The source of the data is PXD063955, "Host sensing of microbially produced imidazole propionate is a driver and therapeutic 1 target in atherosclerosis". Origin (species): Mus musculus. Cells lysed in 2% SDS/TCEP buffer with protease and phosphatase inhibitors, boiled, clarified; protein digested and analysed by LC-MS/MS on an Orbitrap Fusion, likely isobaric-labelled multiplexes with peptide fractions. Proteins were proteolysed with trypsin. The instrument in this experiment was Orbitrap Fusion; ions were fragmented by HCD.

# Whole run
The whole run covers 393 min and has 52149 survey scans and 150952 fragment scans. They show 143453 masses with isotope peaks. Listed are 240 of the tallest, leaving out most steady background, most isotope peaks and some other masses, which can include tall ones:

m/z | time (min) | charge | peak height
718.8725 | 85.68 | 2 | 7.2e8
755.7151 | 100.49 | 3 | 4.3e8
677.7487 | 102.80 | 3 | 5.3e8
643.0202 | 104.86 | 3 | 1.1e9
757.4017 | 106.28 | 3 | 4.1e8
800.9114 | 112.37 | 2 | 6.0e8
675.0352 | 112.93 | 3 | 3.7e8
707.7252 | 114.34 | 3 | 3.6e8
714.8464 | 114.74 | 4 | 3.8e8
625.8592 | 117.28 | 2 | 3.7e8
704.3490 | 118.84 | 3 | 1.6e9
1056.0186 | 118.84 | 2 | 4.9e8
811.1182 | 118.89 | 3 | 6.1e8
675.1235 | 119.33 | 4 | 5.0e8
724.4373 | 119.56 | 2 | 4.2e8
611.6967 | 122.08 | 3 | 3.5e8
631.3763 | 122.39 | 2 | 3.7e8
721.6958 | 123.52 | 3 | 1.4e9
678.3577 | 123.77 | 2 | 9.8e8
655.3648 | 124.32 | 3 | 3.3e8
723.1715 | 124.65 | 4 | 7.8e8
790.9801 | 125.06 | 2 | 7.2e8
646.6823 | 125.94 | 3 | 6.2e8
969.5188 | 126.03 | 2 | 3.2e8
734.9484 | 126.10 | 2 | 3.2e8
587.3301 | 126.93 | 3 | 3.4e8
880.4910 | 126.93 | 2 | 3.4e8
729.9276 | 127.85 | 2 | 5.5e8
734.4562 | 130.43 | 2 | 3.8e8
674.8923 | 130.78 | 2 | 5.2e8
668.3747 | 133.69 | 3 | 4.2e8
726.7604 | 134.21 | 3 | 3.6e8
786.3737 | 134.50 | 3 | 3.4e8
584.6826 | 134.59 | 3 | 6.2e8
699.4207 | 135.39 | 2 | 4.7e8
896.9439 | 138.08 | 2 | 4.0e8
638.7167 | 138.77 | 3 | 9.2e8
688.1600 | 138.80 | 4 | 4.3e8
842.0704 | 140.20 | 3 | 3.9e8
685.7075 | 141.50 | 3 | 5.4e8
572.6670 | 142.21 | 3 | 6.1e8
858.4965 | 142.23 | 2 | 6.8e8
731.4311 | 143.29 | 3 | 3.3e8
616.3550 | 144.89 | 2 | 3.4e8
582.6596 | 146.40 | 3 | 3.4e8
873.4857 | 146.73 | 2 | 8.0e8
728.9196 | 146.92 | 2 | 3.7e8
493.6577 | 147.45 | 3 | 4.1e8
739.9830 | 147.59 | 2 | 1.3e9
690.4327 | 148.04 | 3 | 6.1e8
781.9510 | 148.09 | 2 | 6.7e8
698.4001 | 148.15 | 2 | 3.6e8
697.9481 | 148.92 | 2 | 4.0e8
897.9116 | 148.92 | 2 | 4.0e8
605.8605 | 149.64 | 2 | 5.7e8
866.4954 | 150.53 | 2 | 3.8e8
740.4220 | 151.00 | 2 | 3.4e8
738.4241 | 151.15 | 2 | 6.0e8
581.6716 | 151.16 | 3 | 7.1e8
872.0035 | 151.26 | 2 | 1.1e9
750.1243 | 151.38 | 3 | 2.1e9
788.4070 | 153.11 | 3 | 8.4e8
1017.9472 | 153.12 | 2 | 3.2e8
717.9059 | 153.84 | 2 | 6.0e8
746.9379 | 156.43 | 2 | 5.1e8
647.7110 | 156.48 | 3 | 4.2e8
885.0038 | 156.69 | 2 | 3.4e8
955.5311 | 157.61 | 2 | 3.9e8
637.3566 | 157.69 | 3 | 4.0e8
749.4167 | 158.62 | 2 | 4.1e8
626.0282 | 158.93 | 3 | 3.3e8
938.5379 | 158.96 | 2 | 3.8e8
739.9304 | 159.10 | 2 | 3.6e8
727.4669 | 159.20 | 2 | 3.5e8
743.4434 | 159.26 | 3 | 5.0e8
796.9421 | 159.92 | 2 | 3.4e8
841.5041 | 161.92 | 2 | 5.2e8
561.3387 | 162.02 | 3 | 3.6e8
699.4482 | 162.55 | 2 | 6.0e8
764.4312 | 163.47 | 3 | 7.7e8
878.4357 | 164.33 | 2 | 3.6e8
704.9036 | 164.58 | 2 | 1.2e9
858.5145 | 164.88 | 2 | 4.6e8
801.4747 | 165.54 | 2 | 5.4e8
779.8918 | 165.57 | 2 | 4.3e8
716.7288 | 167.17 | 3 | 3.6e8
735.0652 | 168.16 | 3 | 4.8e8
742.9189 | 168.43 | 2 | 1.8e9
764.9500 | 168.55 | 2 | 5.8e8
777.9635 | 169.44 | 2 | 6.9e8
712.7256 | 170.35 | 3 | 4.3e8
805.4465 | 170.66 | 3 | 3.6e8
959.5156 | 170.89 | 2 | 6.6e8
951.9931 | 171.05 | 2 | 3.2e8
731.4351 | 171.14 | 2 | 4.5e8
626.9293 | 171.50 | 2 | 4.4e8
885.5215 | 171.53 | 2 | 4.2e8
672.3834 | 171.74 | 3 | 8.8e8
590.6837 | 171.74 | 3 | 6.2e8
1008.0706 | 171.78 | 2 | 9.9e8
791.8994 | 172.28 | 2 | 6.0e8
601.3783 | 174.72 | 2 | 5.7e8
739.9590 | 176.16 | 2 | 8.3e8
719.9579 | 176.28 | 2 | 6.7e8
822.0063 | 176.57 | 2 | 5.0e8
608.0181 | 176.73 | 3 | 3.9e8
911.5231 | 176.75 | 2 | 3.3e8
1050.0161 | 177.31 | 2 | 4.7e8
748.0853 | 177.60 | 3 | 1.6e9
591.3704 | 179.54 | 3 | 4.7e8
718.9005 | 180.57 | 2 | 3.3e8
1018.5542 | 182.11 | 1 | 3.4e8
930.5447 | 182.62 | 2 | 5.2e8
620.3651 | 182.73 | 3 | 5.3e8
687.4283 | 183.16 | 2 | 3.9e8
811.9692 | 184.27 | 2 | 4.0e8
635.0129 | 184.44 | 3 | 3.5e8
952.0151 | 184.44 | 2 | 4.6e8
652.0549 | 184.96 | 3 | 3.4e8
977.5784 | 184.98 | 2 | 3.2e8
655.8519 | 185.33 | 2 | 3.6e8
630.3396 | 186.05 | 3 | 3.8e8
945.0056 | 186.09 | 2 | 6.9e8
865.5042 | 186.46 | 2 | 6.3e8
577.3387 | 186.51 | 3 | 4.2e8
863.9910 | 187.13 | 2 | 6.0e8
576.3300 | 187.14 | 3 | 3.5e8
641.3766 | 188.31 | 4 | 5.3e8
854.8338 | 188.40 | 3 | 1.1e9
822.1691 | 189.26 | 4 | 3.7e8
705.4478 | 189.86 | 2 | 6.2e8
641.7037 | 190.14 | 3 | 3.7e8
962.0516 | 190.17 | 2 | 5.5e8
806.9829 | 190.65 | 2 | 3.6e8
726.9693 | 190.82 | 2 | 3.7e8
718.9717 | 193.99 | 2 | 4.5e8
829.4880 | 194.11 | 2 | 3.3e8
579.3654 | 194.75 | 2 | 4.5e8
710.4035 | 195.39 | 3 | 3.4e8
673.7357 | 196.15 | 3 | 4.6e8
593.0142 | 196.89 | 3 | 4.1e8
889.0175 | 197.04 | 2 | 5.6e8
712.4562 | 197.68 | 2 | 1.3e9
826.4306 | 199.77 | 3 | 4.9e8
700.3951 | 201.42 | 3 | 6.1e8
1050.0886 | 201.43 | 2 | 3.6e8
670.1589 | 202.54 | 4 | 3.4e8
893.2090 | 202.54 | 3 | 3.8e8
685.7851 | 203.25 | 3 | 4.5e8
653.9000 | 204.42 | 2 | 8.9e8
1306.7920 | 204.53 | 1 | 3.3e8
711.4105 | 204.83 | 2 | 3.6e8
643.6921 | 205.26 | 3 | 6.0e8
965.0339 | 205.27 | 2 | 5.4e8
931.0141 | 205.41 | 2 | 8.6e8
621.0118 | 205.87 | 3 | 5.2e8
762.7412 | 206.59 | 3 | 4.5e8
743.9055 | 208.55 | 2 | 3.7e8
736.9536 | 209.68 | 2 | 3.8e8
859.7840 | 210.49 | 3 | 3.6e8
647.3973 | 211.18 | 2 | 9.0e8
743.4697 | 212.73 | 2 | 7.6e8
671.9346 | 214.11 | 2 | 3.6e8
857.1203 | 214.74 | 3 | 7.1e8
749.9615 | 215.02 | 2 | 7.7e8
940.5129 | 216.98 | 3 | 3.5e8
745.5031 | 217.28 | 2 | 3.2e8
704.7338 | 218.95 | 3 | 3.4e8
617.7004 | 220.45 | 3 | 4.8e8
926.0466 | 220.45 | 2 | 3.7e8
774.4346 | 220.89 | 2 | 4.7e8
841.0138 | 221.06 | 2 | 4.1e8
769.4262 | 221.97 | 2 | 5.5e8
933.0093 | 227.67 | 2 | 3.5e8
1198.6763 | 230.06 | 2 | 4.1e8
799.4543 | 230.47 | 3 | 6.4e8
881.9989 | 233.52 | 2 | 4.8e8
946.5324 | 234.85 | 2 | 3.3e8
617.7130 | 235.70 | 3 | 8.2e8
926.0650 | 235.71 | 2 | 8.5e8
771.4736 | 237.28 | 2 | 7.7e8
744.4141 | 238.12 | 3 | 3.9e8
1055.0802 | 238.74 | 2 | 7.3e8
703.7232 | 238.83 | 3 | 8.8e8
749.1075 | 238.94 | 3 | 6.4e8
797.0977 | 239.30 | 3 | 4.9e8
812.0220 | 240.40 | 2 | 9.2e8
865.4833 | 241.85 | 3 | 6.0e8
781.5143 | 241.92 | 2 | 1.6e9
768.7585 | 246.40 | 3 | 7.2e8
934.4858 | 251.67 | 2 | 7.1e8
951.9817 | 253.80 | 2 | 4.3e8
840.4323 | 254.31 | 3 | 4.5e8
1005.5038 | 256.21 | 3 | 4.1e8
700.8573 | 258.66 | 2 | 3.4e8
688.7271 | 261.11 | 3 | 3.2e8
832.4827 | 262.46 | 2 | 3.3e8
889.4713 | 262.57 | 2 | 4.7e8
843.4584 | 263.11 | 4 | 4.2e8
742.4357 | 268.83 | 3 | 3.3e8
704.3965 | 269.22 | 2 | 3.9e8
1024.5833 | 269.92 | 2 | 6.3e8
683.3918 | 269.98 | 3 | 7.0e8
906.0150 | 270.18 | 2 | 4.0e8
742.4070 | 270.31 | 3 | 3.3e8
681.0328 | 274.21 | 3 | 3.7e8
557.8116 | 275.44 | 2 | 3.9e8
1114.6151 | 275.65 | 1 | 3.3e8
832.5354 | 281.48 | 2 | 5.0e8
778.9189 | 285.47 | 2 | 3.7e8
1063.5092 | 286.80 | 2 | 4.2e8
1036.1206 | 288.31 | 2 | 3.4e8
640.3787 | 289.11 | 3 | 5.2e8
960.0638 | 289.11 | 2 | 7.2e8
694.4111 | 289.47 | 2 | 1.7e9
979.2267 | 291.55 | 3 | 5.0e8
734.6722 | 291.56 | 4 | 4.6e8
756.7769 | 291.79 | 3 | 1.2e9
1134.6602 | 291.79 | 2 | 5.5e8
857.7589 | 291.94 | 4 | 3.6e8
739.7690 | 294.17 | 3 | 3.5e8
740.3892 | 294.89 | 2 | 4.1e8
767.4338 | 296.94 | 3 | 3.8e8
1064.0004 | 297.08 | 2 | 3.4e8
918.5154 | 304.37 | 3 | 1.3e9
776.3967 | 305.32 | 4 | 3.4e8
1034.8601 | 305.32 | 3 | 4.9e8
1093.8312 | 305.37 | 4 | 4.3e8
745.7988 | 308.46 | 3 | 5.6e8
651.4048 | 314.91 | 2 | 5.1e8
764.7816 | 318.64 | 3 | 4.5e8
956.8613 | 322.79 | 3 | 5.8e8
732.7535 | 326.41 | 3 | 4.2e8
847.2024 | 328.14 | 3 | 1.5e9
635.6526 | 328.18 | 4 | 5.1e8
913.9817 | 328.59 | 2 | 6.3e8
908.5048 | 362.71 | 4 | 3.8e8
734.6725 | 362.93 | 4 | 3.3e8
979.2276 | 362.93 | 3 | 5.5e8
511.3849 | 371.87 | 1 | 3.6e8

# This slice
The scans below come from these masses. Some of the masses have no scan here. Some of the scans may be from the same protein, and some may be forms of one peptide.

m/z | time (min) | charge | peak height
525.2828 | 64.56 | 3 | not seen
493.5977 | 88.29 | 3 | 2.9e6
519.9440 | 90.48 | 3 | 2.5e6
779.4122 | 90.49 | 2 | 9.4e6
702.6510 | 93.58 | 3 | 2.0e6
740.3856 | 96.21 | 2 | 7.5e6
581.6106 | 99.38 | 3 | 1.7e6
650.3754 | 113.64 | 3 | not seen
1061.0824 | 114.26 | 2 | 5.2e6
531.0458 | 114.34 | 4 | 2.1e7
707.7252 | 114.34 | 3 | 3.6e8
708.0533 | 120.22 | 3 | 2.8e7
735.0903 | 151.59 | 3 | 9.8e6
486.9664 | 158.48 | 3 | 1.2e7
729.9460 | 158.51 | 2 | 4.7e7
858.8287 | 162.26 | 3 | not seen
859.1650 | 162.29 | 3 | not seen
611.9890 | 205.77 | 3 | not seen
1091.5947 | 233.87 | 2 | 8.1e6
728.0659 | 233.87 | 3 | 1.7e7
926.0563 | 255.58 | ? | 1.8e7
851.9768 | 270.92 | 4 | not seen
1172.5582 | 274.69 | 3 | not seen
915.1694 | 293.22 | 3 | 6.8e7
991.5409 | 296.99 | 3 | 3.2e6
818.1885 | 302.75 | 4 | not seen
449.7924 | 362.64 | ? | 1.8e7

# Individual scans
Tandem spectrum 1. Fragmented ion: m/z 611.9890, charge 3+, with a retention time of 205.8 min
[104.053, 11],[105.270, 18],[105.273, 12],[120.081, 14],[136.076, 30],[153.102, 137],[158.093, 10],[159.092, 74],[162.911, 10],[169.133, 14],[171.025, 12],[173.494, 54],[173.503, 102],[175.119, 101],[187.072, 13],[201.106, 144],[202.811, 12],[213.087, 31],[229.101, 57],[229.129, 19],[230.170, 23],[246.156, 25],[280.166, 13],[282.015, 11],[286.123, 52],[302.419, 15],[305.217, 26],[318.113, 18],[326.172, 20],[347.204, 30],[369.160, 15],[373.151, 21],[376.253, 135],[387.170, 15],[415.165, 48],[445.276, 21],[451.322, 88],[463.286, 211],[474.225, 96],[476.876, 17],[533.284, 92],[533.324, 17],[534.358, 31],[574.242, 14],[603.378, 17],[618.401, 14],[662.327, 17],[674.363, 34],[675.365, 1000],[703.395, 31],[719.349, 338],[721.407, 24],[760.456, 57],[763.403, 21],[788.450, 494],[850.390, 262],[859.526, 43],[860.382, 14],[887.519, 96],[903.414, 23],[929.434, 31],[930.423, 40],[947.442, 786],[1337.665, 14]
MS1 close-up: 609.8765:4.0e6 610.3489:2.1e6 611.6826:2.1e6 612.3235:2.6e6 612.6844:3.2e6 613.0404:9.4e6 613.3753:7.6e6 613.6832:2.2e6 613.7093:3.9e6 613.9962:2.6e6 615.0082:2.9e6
Proposed peptide: [TMTpro]-ASPDLVPMGEWTAR
Confidence: secure, 99%
Lower-ranked matches: none found
Protein: AP-2 complex subunit alpha-1 (Ap2a1, P17426)
Assigned peaks: 104.053 is immonium M, 158.093 is y1-NH3, 159.092 is immonium W, 175.119 is y1, 187.072 is int. GE, 201.106 is int. PM-CO, 213.087 is int. PD, 229.101 is int. PM, 229.129 is y2-NH3, 246.156 is y2, 286.123 is int. PMG, 305.217 is intact tag, 318.113 is int. MGE, 326.172 is int. PDL, 347.204 is y3, 373.151 is int. GEW, 376.253 is b1, 415.165 is int. PMGE, 445.276 is b2-H2O, 463.286 is b2, 474.225 is y8 2+, 533.284 is y4, 662.327 is y5, 675.365 is b4, 719.349 is y6, 760.456 is a5, 788.450 is b5, 850.390 is y7, 859.526 is a6, 887.519 is b6, 929.434 is y8-H2O, 930.423 is y8-NH3, 947.442 is y8

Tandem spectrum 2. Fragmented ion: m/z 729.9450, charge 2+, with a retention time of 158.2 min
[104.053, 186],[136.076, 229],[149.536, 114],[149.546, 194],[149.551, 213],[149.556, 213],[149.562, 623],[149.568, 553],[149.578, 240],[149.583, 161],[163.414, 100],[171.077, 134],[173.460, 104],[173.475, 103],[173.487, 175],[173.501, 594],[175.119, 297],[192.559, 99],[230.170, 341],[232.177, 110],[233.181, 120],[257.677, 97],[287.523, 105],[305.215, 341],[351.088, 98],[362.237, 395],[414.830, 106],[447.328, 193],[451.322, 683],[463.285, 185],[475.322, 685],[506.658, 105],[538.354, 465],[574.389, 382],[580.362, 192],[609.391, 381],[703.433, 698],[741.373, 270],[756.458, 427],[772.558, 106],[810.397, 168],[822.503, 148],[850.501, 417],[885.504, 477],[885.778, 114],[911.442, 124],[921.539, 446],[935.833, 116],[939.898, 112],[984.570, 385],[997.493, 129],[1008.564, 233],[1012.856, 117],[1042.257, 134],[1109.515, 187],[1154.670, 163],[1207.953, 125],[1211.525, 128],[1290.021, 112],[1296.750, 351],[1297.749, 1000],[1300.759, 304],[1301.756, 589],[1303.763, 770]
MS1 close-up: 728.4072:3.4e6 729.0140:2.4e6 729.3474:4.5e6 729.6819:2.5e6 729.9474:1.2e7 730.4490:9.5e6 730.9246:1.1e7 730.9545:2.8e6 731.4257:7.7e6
Proposed peptide: [TMTpro]-GIVEFASK[TMTpro]
Confidence: secure, 99%
Lower-ranked matches: none found
Protein: Splicing factor, proline- and glutamine-rich (Sfpq, Q8VIJ6)
Assigned peaks: 305.215 is intact tag, 362.237 is b1, 447.328 is a2, 451.322 is y1, 475.322 is b2, 538.354 is y2, 574.389 is b3, 609.391 is y3, 703.433 is b4, 756.458 is y4, 822.503 is a5, 850.501 is b5, 885.504 is y5, 921.539 is b6, 984.570 is y6, 1008.564 is b7

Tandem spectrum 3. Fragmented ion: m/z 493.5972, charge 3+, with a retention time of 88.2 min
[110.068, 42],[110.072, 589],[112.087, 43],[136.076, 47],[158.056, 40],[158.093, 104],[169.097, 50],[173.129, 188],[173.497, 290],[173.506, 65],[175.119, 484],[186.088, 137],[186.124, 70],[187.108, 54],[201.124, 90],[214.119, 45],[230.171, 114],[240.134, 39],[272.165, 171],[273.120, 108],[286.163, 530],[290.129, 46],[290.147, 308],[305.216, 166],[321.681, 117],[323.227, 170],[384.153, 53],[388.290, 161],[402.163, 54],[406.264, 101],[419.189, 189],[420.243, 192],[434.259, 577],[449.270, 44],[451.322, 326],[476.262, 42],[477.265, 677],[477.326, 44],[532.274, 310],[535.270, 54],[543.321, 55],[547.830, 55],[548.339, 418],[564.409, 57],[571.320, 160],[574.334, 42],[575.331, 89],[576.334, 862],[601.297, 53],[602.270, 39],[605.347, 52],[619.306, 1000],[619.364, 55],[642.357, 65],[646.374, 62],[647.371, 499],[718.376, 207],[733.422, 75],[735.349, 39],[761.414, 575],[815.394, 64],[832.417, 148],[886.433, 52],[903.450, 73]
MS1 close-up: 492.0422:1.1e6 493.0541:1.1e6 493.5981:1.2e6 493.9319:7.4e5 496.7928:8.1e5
Proposed peptide: [TMTpro]-DGVANVSIEDR
Confidence: secure, 99%
Lower-ranked matches: none found
Protein: Superoxide dismutase [Cu-Zn] (Sod1, P08228)
Assigned peaks: 112.087 is immonium R-NH3, 158.093 is y1-NH3, 169.097 is int. VS-H2O, 173.129 is int. SI-CO, 175.119 is y1, 186.088 is int. AN, 186.124 is int. NV-CO, 187.108 is int. VS, 201.124 is int. SI, 214.119 is int. NV, 273.120 is y2-NH3, 290.147 is y2, 305.216 is intact tag, 402.163 is y3-NH3, 419.189 is y3, 420.243 is b1, 449.270 is a2, 477.265 is b2, 532.274 is y4, 548.339 is a3, 576.334 is b3, 601.297 is y5-H2O, 619.306 is y5, 647.371 is b4, 718.376 is y6, 733.422 is a5, 761.414 is b5, 815.394 is y7-NH3, 832.417 is y7, 886.433 is y8-NH3, 903.450 is y8

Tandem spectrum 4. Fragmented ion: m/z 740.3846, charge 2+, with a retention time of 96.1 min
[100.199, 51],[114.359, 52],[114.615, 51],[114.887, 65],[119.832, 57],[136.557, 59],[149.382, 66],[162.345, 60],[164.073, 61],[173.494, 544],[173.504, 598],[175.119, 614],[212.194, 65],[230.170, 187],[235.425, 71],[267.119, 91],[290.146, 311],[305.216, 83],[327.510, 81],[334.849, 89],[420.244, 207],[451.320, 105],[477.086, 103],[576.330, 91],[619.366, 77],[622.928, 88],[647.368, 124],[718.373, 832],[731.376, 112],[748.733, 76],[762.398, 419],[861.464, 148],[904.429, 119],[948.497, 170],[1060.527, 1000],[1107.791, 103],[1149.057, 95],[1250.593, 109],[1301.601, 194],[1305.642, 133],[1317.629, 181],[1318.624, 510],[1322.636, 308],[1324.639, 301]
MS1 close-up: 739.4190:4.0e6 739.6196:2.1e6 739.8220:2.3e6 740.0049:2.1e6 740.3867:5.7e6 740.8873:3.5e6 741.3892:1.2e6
Against scan 3, the neutral mass is about 0.98 Da heavier. The peaks in common include that scan's b1, b3, b4, y1, y2 and y6. Moved by the same mass: that scan's b5 to 762.398, y8 to 904.429.
Proposed peptide: [TMTpro]-DGVAN[Deamidated]VSIEDR
Confidence: secure, 99%
Lower-ranked matches: none found
Protein: Superoxide dismutase [Cu-Zn] (Sod1, P08228)
Assigned peaks: 175.119 is y1, 290.146 is y2, 305.216 is intact tag, 420.244 is b1, 576.330 is b3, 647.368 is b4, 718.373 is y6, 731.376 is precursor-H2O 2+, 762.398 is b5, 861.464 is b6, 904.429 is y8, 948.497 is b7, 1060.527 is y10, 1305.642 is b10

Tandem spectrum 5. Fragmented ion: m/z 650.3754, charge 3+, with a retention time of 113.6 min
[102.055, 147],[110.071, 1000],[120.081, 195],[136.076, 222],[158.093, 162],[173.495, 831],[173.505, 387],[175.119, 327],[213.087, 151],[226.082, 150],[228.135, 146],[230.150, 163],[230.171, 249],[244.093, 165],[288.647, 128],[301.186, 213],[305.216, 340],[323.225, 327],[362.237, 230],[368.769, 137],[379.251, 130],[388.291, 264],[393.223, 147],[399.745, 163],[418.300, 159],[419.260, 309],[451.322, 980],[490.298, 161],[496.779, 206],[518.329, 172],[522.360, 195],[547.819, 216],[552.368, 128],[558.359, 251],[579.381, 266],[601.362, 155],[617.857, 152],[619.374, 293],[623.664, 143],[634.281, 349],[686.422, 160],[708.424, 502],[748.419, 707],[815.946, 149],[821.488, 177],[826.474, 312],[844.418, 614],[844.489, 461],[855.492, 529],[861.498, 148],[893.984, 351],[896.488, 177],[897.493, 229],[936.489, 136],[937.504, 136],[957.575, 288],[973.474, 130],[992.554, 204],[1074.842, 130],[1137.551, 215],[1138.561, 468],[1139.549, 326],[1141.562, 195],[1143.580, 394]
Proposed peptide: [TMTpro]-GPVQGTIHFEQK[TMTpro]
Confidence: secure, 99%
Lower-ranked matches: none found
Protein: Superoxide dismutase [Cu-Zn] (Sod1, P08228)
Assigned peaks: 102.055 is immonium E, 110.071 is immonium H, 120.081 is immonium F, 305.216 is intact tag, 362.237 is b1, 451.322 is y1, 496.779 is y5 2+, 547.819 is b8 2+, 558.359 is b3, 579.381 is y2, 686.422 is b4, 708.424 is y3, 826.474 is b6-H2O, 844.489 is b6, 855.492 is y4, 957.575 is b7, 992.554 is y5

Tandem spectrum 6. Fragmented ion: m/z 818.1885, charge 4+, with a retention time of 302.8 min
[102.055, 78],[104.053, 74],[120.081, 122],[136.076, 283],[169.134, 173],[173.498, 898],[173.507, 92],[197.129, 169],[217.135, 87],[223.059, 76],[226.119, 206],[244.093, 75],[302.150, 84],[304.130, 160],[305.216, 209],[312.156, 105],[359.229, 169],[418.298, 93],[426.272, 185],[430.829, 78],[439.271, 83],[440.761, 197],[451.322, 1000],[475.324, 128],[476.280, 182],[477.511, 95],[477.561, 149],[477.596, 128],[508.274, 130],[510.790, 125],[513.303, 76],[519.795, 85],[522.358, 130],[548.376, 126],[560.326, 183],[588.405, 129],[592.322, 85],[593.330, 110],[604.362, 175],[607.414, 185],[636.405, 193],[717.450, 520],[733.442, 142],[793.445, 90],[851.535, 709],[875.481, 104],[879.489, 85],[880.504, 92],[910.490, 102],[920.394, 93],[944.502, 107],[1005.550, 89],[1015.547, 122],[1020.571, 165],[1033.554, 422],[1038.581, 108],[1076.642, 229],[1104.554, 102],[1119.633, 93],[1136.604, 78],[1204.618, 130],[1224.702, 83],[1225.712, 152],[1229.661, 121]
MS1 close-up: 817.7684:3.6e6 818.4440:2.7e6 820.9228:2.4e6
Proposed peptide: [TMTpro]-AVEIYASVAQLTPVDSEALENEANK[TMTpro]
Confidence: probable, 90%
Lower-ranked matches: none found
Protein: Laminin subunit gamma-1 (Lamc1, P02468)
Assigned peaks: 102.055 is immonium E, 136.076 is immonium Y, 305.216 is intact tag, 312.156 is int. PVD, 451.322 is y1, 475.324 is b2, 604.362 is b3, 636.405 is y3, 717.450 is b4, 879.489 is y5, 880.504 is b5, 1020.571 is b7-H2O, 1038.581 is b7, 1119.633 is b8-H2O

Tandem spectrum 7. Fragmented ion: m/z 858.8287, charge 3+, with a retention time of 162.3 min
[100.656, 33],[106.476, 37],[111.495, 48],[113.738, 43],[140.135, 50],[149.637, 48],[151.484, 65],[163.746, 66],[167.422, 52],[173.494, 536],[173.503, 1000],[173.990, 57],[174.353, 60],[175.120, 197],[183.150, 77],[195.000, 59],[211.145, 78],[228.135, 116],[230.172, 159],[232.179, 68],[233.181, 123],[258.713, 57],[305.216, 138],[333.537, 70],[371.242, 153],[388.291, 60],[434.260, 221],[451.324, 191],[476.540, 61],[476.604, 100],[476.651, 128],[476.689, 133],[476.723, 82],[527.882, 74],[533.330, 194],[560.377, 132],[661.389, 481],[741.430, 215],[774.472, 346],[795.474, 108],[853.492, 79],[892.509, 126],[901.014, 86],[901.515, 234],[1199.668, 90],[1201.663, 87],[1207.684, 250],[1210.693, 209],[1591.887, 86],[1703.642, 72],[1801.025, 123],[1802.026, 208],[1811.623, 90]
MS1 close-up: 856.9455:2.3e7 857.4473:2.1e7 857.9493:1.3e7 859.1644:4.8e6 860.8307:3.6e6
Proposed peptide: [TMTpro]-EVQIPISNSEK[TMTpro]PQELVR
Confidence: favoured, 80%
Lower-ranked matches: none of these [outside chance, 20%]
Protein: Snf2-related CREBBP activator protein (Srcap, A0A087WQ44), if the peptide is right
Assigned peaks: 175.120 is y1, 305.216 is intact tag, 434.260 is b1, 533.330 is b2, 661.389 is b3, 741.430 is y6, 774.472 is b4, 892.509 is y13-NH3 2+, 901.014 is y13 2+, 1801.025 is y13, 1802.026 is y13 isotope

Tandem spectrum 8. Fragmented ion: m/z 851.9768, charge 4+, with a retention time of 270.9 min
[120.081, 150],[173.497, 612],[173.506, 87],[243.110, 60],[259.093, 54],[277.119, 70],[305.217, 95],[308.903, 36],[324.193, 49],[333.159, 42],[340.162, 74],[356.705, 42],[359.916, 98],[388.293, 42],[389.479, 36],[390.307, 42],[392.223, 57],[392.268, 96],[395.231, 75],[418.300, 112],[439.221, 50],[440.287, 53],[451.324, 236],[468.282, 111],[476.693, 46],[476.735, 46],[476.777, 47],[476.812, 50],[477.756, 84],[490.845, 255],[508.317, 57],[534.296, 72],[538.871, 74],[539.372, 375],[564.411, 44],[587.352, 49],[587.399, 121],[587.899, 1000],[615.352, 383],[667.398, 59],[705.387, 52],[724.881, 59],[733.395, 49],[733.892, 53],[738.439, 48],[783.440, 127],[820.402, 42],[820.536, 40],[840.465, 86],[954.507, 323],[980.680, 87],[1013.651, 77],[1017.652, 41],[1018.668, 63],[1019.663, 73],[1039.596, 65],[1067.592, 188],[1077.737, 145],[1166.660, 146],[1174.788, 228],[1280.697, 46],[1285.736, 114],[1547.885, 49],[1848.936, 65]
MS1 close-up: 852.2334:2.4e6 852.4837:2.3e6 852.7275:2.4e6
Proposed peptide: [TMTpro]-YFPAGNIVNQGFFEENVPPPK[TMTpro]K[TMTpro]
Confidence: secure, 99%
Lower-ranked matches: none found
Protein: Golgi-associated plant pathogenesis-related protein 1 (Glipr2, Q9CYL5)
Assigned peaks: 120.081 is immonium F, 243.110 is int. NQ, 259.093 is int. EE, 277.119 is int. FE, 305.217 is intact tag, 333.159 is int. QGF, 340.162 is int. PAGN, 359.916 is y4 3+, 392.268 is y5 3+, 440.287 is a1, 451.324 is y1, 468.282 is b1, 490.845 is y3 2+, 539.372 is y4 2+, 587.352 is a2, 587.899 is y5 2+, 615.352 is b2, 783.440 is b4, 840.465 is b5, 954.507 is b6, 980.680 is y3, 1039.596 is a7, 1067.592 is b7, 1077.737 is y4, 1166.660 is b8, 1174.788 is y5, 1280.697 is b9

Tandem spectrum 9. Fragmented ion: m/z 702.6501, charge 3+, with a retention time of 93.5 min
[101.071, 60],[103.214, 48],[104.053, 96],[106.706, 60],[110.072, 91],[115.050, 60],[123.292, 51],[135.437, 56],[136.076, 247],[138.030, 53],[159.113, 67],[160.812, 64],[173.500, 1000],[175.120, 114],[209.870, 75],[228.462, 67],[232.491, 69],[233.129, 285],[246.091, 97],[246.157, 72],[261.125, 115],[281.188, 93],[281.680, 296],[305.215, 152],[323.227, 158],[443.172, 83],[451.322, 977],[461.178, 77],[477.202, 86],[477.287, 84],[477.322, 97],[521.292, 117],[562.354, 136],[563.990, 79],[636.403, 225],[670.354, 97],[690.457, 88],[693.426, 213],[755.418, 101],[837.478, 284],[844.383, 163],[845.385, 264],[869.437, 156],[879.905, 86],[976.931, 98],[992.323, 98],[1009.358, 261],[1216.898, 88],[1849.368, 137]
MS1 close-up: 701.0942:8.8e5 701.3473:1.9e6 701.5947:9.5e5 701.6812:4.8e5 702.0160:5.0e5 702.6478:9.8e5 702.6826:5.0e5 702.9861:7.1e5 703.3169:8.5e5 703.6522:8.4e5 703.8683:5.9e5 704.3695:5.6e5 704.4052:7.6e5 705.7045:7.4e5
Proposed peptide: MGGGGTMNMGDPYGSGGQK[TMTpro]
Confidence: probable, 90%
Lower-ranked matches: none found
Protein: Splicing factor, proline- and glutamine-rich (Sfpq, Q8VIJ6)
Assigned peaks: 101.071 is immonium Q, 104.053 is immonium M, 115.050 is int. GG, 136.076 is immonium Y, 233.129 is int. PY-CO, 246.091 is b3, 261.125 is int. PY, 281.680 is y2-NH3 2+, 305.215 is intact tag, 443.172 is b6-H2O, 451.322 is y1, 461.178 is b6, 562.354 is y2-NH3, 636.403 is y3, 693.426 is y4, 837.478 is y6, 992.323 is b11-NH3, 1009.358 is b11

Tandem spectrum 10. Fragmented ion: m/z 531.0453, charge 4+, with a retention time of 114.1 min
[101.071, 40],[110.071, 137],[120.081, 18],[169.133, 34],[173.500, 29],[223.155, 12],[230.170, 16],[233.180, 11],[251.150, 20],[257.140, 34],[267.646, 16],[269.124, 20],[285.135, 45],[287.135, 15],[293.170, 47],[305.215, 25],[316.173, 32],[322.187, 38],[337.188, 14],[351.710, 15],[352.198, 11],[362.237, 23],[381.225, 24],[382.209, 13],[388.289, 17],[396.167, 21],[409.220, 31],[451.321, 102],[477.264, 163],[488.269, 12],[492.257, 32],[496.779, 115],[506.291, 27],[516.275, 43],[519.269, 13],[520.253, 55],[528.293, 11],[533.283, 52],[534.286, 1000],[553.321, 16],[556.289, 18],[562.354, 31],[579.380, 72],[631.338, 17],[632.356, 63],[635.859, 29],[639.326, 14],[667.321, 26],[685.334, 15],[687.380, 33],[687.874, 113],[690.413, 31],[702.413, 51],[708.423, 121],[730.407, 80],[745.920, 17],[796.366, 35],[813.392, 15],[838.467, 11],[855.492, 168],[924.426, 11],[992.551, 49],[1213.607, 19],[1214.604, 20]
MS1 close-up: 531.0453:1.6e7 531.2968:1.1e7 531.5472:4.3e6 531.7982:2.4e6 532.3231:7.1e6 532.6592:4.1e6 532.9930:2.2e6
Relative to scan 5, this peptide measures about 172.05 Da heavier. The peaks in common include that scan's b1, y1, y2, y3, y4, y5 and y5 2+. Moved by the same mass: scan 5's b3 to 730.407 (b5 here).
Proposed peptide: [TMTpro]-GDGPVQGTIHFEQK[TMTpro]
Confidence: secure, 99%
Lower-ranked matches: none found
Protein: Superoxide dismutase [Cu-Zn] (Sod1, P08228)
Assigned peaks: 101.071 is immonium Q, 110.071 is immonium H, 120.081 is immonium F, 223.155 is int. IH-CO, 251.150 is int. IH, 257.140 is int. HF-CO, 269.124 is int. QGT-H2O, 285.135 is int. HF, 287.135 is int. QGT, 305.215 is intact tag, 352.198 is int. TIH, 362.237 is b1, 382.209 is int. GPVQ, 409.220 is int. GTIH, 451.321 is y1, 477.264 is b2, 488.269 is y5-NH3 2+, 496.779 is y5 2+, 506.291 is a3, 516.275 is b3-H2O, 534.286 is b3, 553.321 is y6 2+, 562.354 is y2-NH3, 579.380 is y2, 631.338 is b4, 632.356 is y8 2+, 687.380 is y9-H2O 2+, 687.874 is y9-NH3 2+, 690.413 is y3-H2O, 702.413 is a5, 708.423 is y3, 730.407 is b5, 745.920 is y10 2+, 838.467 is y4-NH3, 855.492 is y4, 992.551 is y5

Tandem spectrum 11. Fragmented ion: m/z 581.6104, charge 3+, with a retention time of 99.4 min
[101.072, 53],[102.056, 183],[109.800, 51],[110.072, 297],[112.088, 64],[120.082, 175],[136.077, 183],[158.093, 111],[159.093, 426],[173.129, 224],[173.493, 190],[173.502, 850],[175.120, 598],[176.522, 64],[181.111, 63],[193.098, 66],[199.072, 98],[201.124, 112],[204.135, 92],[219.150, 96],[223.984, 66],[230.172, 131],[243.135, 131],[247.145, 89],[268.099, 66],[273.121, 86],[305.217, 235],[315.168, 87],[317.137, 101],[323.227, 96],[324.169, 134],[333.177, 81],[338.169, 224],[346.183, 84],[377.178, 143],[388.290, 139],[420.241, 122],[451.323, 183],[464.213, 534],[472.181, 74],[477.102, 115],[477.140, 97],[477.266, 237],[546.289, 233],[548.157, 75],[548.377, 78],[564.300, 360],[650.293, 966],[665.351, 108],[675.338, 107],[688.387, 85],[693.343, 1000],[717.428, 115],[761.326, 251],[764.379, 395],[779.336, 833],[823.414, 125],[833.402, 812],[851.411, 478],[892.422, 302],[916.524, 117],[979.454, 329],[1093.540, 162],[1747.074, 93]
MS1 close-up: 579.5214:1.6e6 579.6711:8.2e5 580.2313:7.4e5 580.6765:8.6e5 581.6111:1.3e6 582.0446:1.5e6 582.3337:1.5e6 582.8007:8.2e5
Proposed peptide: [TMTpro]-DGSEASLEWSSDR
Confidence: secure, 99%
Lower-ranked matches: none found
Protein: Laminin subunit gamma-1 (Lamc1, P02468)
Assigned peaks: 102.056 is immonium E, 112.088 is immonium R-NH3, 158.093 is y1-NH3, 159.093 is immonium W, 173.129 is int. SL-CO, 175.120 is y1, 201.124 is int. SL, 243.135 is int. LE, 273.121 is y2-NH3, 305.217 is intact tag, 317.137 is y5-NH3 2+, 377.178 is y3, 420.241 is b1, 464.213 is y4, 477.266 is b2, 546.289 is b3-H2O, 564.300 is b3, 650.293 is y5, 665.351 is a4, 693.343 is b4, 761.326 is y6-H2O, 764.379 is b5, 779.336 is y6, 823.414 is a6, 833.402 is b6-H2O, 851.411 is b6, 892.422 is y7, 979.454 is y8, 1093.540 is b8

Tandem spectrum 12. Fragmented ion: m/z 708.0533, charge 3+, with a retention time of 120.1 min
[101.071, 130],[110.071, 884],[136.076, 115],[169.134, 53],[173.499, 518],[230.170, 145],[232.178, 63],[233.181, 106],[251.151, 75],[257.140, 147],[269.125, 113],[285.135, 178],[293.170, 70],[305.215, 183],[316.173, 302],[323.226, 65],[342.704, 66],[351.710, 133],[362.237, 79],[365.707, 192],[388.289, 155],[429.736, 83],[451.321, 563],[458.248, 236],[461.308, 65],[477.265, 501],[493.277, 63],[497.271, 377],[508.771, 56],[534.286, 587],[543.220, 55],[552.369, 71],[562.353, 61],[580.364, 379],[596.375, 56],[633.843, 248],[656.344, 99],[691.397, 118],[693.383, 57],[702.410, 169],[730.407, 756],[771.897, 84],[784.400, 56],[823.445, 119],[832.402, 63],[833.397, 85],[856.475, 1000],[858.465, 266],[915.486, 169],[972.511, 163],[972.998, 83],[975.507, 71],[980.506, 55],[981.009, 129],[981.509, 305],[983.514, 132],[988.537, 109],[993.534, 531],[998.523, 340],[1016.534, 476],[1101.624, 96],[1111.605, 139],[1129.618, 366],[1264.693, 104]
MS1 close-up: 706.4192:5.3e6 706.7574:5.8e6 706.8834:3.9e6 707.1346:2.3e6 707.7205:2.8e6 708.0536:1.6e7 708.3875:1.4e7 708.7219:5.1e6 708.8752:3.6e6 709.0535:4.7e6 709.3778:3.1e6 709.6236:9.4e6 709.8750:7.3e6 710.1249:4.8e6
Relative to scan 10, this peptide measures about 0.99 Da heavier. The peaks in common include that scan's b1, b2, b3, b5 and y1. Moved by the same mass, divided by the ion's charge: that scan's y2 to 580.364, y4 to 856.475, y5 to 993.534, y5 2+ to 497.271.
Proposed peptide: [TMTpro]-GDGPVQGTIHFEQ[Deamidated]K[TMTpro]
Confidence: secure, 99%
Lower-ranked matches: none found
Protein: Superoxide dismutase [Cu-Zn] (Sod1, P08228)
Assigned peaks: 101.071 is immonium Q, 110.071 is immonium H, 251.151 is int. IH, 257.140 is int. HF-CO, 285.135 is int. HF, 305.215 is intact tag, 362.237 is b1, 451.321 is y1, 477.265 is b2, 497.271 is y5 2+, 534.286 is b3, 543.220 is int. HFEQ[Deamidated], 562.353 is y2-H2O, 580.364 is y2, 633.843 is b10 2+, 691.397 is y3-H2O, 702.410 is a5, 730.407 is b5, 771.897 is b12 2+, 823.445 is y12 2+, 856.475 is y4, 858.465 is b6, 915.486 is b7, 988.537 is a8, 993.534 is y5, 998.523 is b8-H2O, 1016.534 is b8, 1101.624 is a9, 1111.605 is b9-H2O, 1129.618 is b9, 1264.693 is y8

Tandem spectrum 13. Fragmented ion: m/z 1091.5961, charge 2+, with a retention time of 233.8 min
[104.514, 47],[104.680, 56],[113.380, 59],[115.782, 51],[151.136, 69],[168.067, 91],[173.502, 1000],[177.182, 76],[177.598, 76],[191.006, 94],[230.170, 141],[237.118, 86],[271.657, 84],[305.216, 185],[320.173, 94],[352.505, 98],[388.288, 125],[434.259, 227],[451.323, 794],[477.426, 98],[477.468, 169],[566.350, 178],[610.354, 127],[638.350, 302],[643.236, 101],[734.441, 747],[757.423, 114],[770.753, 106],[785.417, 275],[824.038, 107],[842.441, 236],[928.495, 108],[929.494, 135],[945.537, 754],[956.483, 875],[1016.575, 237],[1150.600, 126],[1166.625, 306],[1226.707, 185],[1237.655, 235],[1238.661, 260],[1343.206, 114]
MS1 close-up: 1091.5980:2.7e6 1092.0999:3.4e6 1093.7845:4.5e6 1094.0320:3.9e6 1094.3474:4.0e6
Proposed peptide: [TMTpro]-EGFFGNPLAPNPADK[TMTpro]
Confidence: secure, 99%
Lower-ranked matches: none found
Protein: Laminin subunit gamma-1 (Lamc1, P02468)
Assigned peaks: 305.216 is intact tag, 434.259 is b1, 451.323 is y1, 566.350 is y2, 610.354 is a3, 638.350 is b3, 734.441 is y4, 757.423 is a4, 785.417 is b4, 842.441 is b5, 928.495 is a6, 945.537 is y6, 956.483 is b6, 1016.575 is y7, 1166.625 is b8, 1226.707 is y9, 1237.655 is b9, 1238.661 is b9 isotope

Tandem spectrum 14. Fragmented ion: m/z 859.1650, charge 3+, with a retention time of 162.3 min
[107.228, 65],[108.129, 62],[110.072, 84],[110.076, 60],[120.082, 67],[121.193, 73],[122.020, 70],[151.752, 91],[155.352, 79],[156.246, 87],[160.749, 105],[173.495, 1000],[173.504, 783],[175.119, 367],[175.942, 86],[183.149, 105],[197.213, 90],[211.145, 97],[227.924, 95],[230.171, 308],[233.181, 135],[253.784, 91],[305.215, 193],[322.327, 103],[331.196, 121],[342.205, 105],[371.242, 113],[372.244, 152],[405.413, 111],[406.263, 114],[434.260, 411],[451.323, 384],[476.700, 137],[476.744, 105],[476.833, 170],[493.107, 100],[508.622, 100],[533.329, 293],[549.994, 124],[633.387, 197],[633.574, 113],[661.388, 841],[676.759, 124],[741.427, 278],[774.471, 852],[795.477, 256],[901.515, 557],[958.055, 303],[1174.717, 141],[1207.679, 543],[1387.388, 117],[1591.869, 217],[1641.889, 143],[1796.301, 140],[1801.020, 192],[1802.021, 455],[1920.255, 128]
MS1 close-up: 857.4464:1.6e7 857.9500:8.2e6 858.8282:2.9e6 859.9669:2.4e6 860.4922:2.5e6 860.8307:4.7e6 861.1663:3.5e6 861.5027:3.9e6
Proposed peptide: [TMTpro]-EVQIPISN[Deamidated]SEK[TMTpro]PQELVR
Confidence: uncertain, 60%
Lower-ranked matches: [TMTpro]-EVQIPISNSEK[TMTpro]PQELVR as its M+1 isotope [outside chance, 20%]; [TMTpro]-EVQIPISNSEK[TMTpro]PQ[Deamidated]ELVR [outside chance, 10%]
A deamidated peptide is hard to tell from a heavier isotope of the unmodified one.
Protein: Snf2-related CREBBP activator protein (Srcap, A0A087WQ44)
Assigned peaks (best match): 175.119 is y1, 305.215 is intact tag, 342.205 is int. ELV, 406.263 is a1, 434.260 is b1, 533.329 is b2, 633.387 is a3, 661.388 is b3, 741.427 is y6, 774.471 is b4, 901.515 is y13 2+, 958.055 is y14 2+, 1591.869 is y11, 1802.021 is y13

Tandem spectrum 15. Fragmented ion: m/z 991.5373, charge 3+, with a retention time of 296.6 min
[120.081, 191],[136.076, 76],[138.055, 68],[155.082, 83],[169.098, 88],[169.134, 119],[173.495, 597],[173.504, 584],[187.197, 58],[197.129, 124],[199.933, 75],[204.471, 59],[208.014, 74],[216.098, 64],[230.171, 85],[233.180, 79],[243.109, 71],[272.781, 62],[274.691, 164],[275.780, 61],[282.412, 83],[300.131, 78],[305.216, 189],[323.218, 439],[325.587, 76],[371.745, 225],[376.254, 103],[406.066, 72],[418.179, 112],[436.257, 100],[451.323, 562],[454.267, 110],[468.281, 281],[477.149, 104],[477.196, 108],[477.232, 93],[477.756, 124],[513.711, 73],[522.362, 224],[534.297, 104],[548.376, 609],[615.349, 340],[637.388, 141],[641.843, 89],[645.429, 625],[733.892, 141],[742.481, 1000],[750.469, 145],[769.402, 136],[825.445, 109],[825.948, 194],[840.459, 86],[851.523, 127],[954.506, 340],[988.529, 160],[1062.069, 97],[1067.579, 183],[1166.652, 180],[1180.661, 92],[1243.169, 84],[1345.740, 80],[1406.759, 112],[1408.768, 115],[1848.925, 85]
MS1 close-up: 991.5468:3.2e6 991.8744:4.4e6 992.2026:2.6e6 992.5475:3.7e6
Relative to scan 8, the neutral mass is about 432.29 Da lighter. Recurring here: that scan's b1, b2, b5, b6, b8 and y1. Shifted by that mass, divided by the ion's charge: scan 8's y5 2+ to 371.745 (y4 2+ here).
Proposed peptide: [TMTpro]-YFPAGNIVNQGFFEENVPPPK[TMTpro]
Confidence: secure, 99%
Lower-ranked matches: none found
Protein: Golgi-associated plant pathogenesis-related protein 1 (Glipr2, Q9CYL5)
Assigned peaks: 120.081 is immonium F, 136.076 is immonium Y, 169.098 is int. PA, 169.134 is int. VP-CO, 197.129 is int. VP, 243.109 is int. NQ, 274.691 is y2 2+, 300.131 is int. NQG, 305.216 is intact tag, 323.218 is y3 2+, 371.745 is y4 2+, 451.323 is y1, 468.281 is b1, 548.376 is y2, 615.349 is b2, 645.429 is y3, 742.481 is y4, 840.459 is b5, 954.506 is b6, 1166.652 is b8, 1408.768 is b10

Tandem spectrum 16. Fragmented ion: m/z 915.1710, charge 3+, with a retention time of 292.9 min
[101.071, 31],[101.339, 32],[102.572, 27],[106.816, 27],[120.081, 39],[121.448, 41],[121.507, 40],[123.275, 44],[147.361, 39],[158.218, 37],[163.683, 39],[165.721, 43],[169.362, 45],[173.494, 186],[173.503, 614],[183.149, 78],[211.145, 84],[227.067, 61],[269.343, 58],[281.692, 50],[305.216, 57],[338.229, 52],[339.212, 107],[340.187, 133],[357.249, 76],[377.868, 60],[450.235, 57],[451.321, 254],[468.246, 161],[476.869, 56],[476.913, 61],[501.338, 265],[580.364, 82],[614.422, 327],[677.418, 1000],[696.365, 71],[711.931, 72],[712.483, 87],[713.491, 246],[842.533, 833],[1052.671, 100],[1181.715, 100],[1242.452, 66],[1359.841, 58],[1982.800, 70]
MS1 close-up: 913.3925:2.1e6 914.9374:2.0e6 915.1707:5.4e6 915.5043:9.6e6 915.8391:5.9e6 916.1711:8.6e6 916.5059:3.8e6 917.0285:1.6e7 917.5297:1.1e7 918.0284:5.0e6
Proposed peptide: [TMTpro]-PVIVEPLEQLDDEDGLPEK[TMTpro]
Confidence: secure, 99%
Lower-ranked matches: none found
Protein: Splicing factor, proline- and glutamine-rich (Sfpq, Q8VIJ6)
Assigned peaks: 101.071 is immonium Q, 183.149 is int. PL-CO, 211.145 is int. PL, 305.216 is intact tag, 339.212 is y3 2+, 340.187 is int. EPL, 451.321 is y1, 468.246 is int. PLEQ, 501.338 is b2, 580.364 is y2, 614.422 is b3, 677.418 is y3, 713.491 is b4, 842.533 is b5, 1052.671 is b7, 1181.715 is b8

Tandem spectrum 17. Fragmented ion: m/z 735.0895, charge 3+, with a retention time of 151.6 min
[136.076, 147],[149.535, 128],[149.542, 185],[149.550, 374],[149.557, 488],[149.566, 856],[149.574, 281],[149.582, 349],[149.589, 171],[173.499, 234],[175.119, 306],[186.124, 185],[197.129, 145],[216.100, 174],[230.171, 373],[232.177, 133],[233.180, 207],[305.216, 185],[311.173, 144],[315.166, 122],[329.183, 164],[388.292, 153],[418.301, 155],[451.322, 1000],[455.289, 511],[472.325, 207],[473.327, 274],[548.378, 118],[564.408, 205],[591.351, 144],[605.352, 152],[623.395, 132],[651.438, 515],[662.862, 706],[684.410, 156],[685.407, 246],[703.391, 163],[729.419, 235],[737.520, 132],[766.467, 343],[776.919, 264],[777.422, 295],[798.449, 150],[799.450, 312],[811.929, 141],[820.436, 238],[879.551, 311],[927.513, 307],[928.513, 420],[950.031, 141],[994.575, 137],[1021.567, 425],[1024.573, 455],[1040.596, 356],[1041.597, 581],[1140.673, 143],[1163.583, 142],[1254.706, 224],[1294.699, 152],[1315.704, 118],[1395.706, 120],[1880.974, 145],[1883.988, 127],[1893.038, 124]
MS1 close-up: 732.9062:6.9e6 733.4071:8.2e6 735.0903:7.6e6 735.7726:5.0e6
Proposed peptide: [TMTpro]-K[TMTpro]GDWNDIDSIK[TMTpro]
Confidence: secure, 99%
Lower-ranked matches: none found
Protein: Polypeptide N-acetylgalactosaminyltransferase 2 (Galnt2, Q6PB93)
Assigned peaks: 305.216 is intact tag, 451.322 is y1, 455.289 is b3 2+, 564.408 is y2, 605.352 is b5 2+, 651.438 is y3, 662.862 is b6 2+, 729.419 is precursor-NH3 3+, 737.520 is b1, 766.467 is y4, 776.919 is b8 2+, 777.422 is b8 2+ isotope, 811.929 is b9-NH3 2+, 820.436 is b9 2+, 879.551 is y5, 994.575 is y6, 1294.699 is y8

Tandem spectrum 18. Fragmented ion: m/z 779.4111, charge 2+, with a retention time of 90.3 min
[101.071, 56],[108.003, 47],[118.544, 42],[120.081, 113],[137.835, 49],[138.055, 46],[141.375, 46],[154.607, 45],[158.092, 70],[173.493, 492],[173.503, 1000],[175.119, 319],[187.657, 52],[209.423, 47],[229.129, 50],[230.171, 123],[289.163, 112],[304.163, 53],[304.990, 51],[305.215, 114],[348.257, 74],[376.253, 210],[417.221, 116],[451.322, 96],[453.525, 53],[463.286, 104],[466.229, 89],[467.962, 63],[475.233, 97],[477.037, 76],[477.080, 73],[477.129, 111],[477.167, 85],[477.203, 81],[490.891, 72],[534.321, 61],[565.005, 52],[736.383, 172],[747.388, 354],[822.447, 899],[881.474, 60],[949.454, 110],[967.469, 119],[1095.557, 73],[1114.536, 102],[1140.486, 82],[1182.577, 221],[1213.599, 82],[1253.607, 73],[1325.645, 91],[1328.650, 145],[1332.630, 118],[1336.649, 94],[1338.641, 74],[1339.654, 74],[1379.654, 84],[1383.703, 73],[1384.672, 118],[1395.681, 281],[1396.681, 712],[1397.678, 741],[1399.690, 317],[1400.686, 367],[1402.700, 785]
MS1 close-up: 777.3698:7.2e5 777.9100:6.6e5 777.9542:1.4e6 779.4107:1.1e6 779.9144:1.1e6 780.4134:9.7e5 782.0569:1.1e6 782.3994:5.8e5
Proposed peptide: [TMTpro]-ASASDGSSFVVAR
Confidence: secure, 99%
Lower-ranked matches: none found
Protein: Golgi-associated plant pathogenesis-related protein 1 (Glipr2, Q9CYL5)
Assigned peaks: 120.081 is immonium F, 158.092 is y1-NH3, 175.119 is y1, 229.129 is y2-NH3, 305.215 is intact tag, 348.257 is a1, 376.253 is b1, 463.286 is b2, 534.321 is b3, 736.383 is b5, 822.447 is y8, 949.454 is b8-H2O, 967.469 is b8, 1095.557 is y11, 1114.536 is b9, 1182.577 is y12, 1213.599 is b10, 1383.703 is b12

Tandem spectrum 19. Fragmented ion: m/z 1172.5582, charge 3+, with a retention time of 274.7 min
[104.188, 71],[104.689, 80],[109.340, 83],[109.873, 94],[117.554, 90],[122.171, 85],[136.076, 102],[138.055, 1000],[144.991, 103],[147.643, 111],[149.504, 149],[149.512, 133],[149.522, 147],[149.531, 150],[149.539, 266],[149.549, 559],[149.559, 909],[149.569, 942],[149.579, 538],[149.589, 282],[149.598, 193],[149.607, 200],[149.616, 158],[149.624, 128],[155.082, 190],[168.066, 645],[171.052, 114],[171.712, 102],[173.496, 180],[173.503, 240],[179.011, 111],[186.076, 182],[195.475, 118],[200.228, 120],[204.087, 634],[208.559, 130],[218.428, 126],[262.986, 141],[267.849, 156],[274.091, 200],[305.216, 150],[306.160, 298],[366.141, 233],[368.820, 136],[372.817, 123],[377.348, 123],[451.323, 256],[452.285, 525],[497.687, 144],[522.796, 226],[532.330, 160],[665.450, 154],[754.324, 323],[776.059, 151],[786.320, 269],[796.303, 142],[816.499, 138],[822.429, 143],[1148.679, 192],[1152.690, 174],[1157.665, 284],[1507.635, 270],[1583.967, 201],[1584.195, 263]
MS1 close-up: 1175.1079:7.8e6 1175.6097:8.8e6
Proposed peptide: [TMTpro]-FPPLGGGGGIGYEANPGVPPATM[Oxidation]SGSMMGSDMR
Confidence: outside chance, 20%
Lower-ranked matches: [TMTpro]-FPPLGGGGGIGYEANPGVPPATMSGSMM[Oxidation]GSDMR [outside chance, 20%]; [TMTpro]-FPPLGGGGGIGYEANPGVPPATMSGSM[Oxidation]MGSDMR [outside chance, 20%]; none of these [uncertain, 40%]
The fragments leave the site open.
Protein: Splicing factor, proline- and glutamine-rich (Sfpq, Q8VIJ6), if the peptide is right
Assigned peaks (best match): 136.076 is immonium Y, 305.216 is intact tag, 306.160 is y2, 452.285 is b1, 754.324 is y15-CH4SO 2+, 786.320 is y15 2+, 816.499 is b5, 1157.665 is b10, 1507.635 is y15-CH4SO

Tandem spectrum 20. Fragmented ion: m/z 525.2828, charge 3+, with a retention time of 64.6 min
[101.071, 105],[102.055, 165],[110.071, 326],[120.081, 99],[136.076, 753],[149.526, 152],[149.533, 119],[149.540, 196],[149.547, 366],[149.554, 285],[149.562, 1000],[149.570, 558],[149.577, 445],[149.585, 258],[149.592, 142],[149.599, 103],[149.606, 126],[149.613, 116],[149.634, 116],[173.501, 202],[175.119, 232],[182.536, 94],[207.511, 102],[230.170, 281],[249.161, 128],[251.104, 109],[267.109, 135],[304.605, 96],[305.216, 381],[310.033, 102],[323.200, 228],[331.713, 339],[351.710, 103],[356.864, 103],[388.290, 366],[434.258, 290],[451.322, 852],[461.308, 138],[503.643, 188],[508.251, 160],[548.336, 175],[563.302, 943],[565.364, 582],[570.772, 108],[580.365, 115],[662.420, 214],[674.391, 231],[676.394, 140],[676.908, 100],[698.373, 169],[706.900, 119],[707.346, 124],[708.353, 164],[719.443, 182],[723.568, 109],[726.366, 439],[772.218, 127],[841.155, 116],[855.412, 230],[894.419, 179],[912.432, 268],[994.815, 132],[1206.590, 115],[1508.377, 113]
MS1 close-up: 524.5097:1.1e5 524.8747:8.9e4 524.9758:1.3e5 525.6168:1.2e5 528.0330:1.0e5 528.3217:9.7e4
Proposed peptide: [TMTpro]-EEYEGPNK[TMTpro]
Confidence: secure, 99%
Lower-ranked matches: none found
Protein: Splicing factor, proline- and glutamine-rich (Sfpq, Q8VIJ6)
Assigned peaks: 102.055 is immonium E, 136.076 is immonium Y, 305.216 is intact tag, 323.200 is y3-NH3 2+, 331.713 is y3 2+, 351.710 is y4-NH3 2+, 434.258 is b1, 451.322 is y1, 548.336 is y2-NH3, 563.302 is b2, 565.364 is y2, 662.420 is y3, 698.373 is a3, 708.353 is b3-H2O, 719.443 is y4, 726.366 is b3, 855.412 is b4, 894.419 is b5-H2O, 912.432 is b5

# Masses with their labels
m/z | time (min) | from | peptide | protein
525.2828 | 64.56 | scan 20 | [TMTpro]-EEYEGPNK[TMTpro] | Sfpq
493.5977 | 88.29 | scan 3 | [TMTpro]-DGVANVSIEDR | Sod1
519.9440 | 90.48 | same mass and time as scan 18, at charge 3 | [TMTpro]-ASASDGSSFVVAR | Glipr2
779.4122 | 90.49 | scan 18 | [TMTpro]-ASASDGSSFVVAR | Glipr2
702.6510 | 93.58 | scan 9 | MGGGGTMNMGDPYGSGGQK[TMTpro] | Sfpq
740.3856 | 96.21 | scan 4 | [TMTpro]-DGVAN[Deamidated]VSIEDR | Sod1
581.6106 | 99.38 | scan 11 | [TMTpro]-DGSEASLEWSSDR | Lamc1
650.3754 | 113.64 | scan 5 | [TMTpro]-GPVQGTIHFEQK[TMTpro] | Sod1
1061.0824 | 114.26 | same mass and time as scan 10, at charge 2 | [TMTpro]-GDGPVQGTIHFEQK[TMTpro] | Sod1
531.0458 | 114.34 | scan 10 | [TMTpro]-GDGPVQGTIHFEQK[TMTpro] | Sod1
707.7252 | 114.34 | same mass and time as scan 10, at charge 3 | [TMTpro]-GDGPVQGTIHFEQK[TMTpro] | Sod1
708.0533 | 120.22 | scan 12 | [TMTpro]-GDGPVQGTIHFEQ[Deamidated]K[TMTpro] | Sod1
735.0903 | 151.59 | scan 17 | [TMTpro]-K[TMTpro]GDWNDIDSIK[TMTpro] | Galnt2
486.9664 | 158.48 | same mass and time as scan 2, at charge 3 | [TMTpro]-GIVEFASK[TMTpro] | Sfpq
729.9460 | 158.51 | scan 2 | [TMTpro]-GIVEFASK[TMTpro] | Sfpq
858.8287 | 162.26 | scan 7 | [TMTpro]-EVQIPISNSEK[TMTpro]PQELVR (uncertain) | Srcap, if the peptide is right
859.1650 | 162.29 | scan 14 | [TMTpro]-EVQIPISN[Deamidated]SEK[TMTpro]PQELVR (uncertain) | Srcap
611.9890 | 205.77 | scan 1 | [TMTpro]-ASPDLVPMGEWTAR | Ap2a1
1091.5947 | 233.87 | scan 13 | [TMTpro]-EGFFGNPLAPNPADK[TMTpro] | Lamc1
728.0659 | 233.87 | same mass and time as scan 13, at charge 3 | [TMTpro]-EGFFGNPLAPNPADK[TMTpro] | Lamc1
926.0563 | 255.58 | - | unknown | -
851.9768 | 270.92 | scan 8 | [TMTpro]-YFPAGNIVNQGFFEENVPPPK[TMTpro]K[TMTpro] | Glipr2
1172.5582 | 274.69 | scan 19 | [TMTpro]-FPPLGGGGGIGYEANPGVPPATM[Oxidation]SGSMMGSDMR (only a guess) | Sfpq, if the peptide is right
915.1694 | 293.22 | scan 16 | [TMTpro]-PVIVEPLEQLDDEDGLPEK[TMTpro] | Sfpq
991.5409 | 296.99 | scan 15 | [TMTpro]-YFPAGNIVNQGFFEENVPPPK[TMTpro] | Glipr2
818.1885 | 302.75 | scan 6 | [TMTpro]-AVEIYASVAQLTPVDSEALENEANK[TMTpro] | Lamc1
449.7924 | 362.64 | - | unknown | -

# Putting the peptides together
- Scans 2, 9, 16 and 20: 4 peptides of Splicing factor, proline- and glutamine-rich (Sfpq, Q8VIJ6). These scans cover residues 406-413, 436-454, 604-622 and 688-695 of its 699 residues. Scan 19 may belong here too.
- Scans 3, 4, 5, 10 and 12: 3 peptides of Superoxide dismutase [Cu-Zn] (Sod1, P08228). These scans cover residues 11-24 and 93-103 of its 154 residues.
- Scans 6, 11 and 13: 3 peptides of Laminin subunit gamma-1 (Lamc1, P02468). These scans cover residues 530-542, 864-878 and 1262-1286 of its 1607 residues.
- Scans 8, 15 and 18: 3 peptides of Golgi-associated plant pathogenesis-related protein 1 (Glipr2, Q9CYL5). These scans cover residues 120-154 of its 154 residues.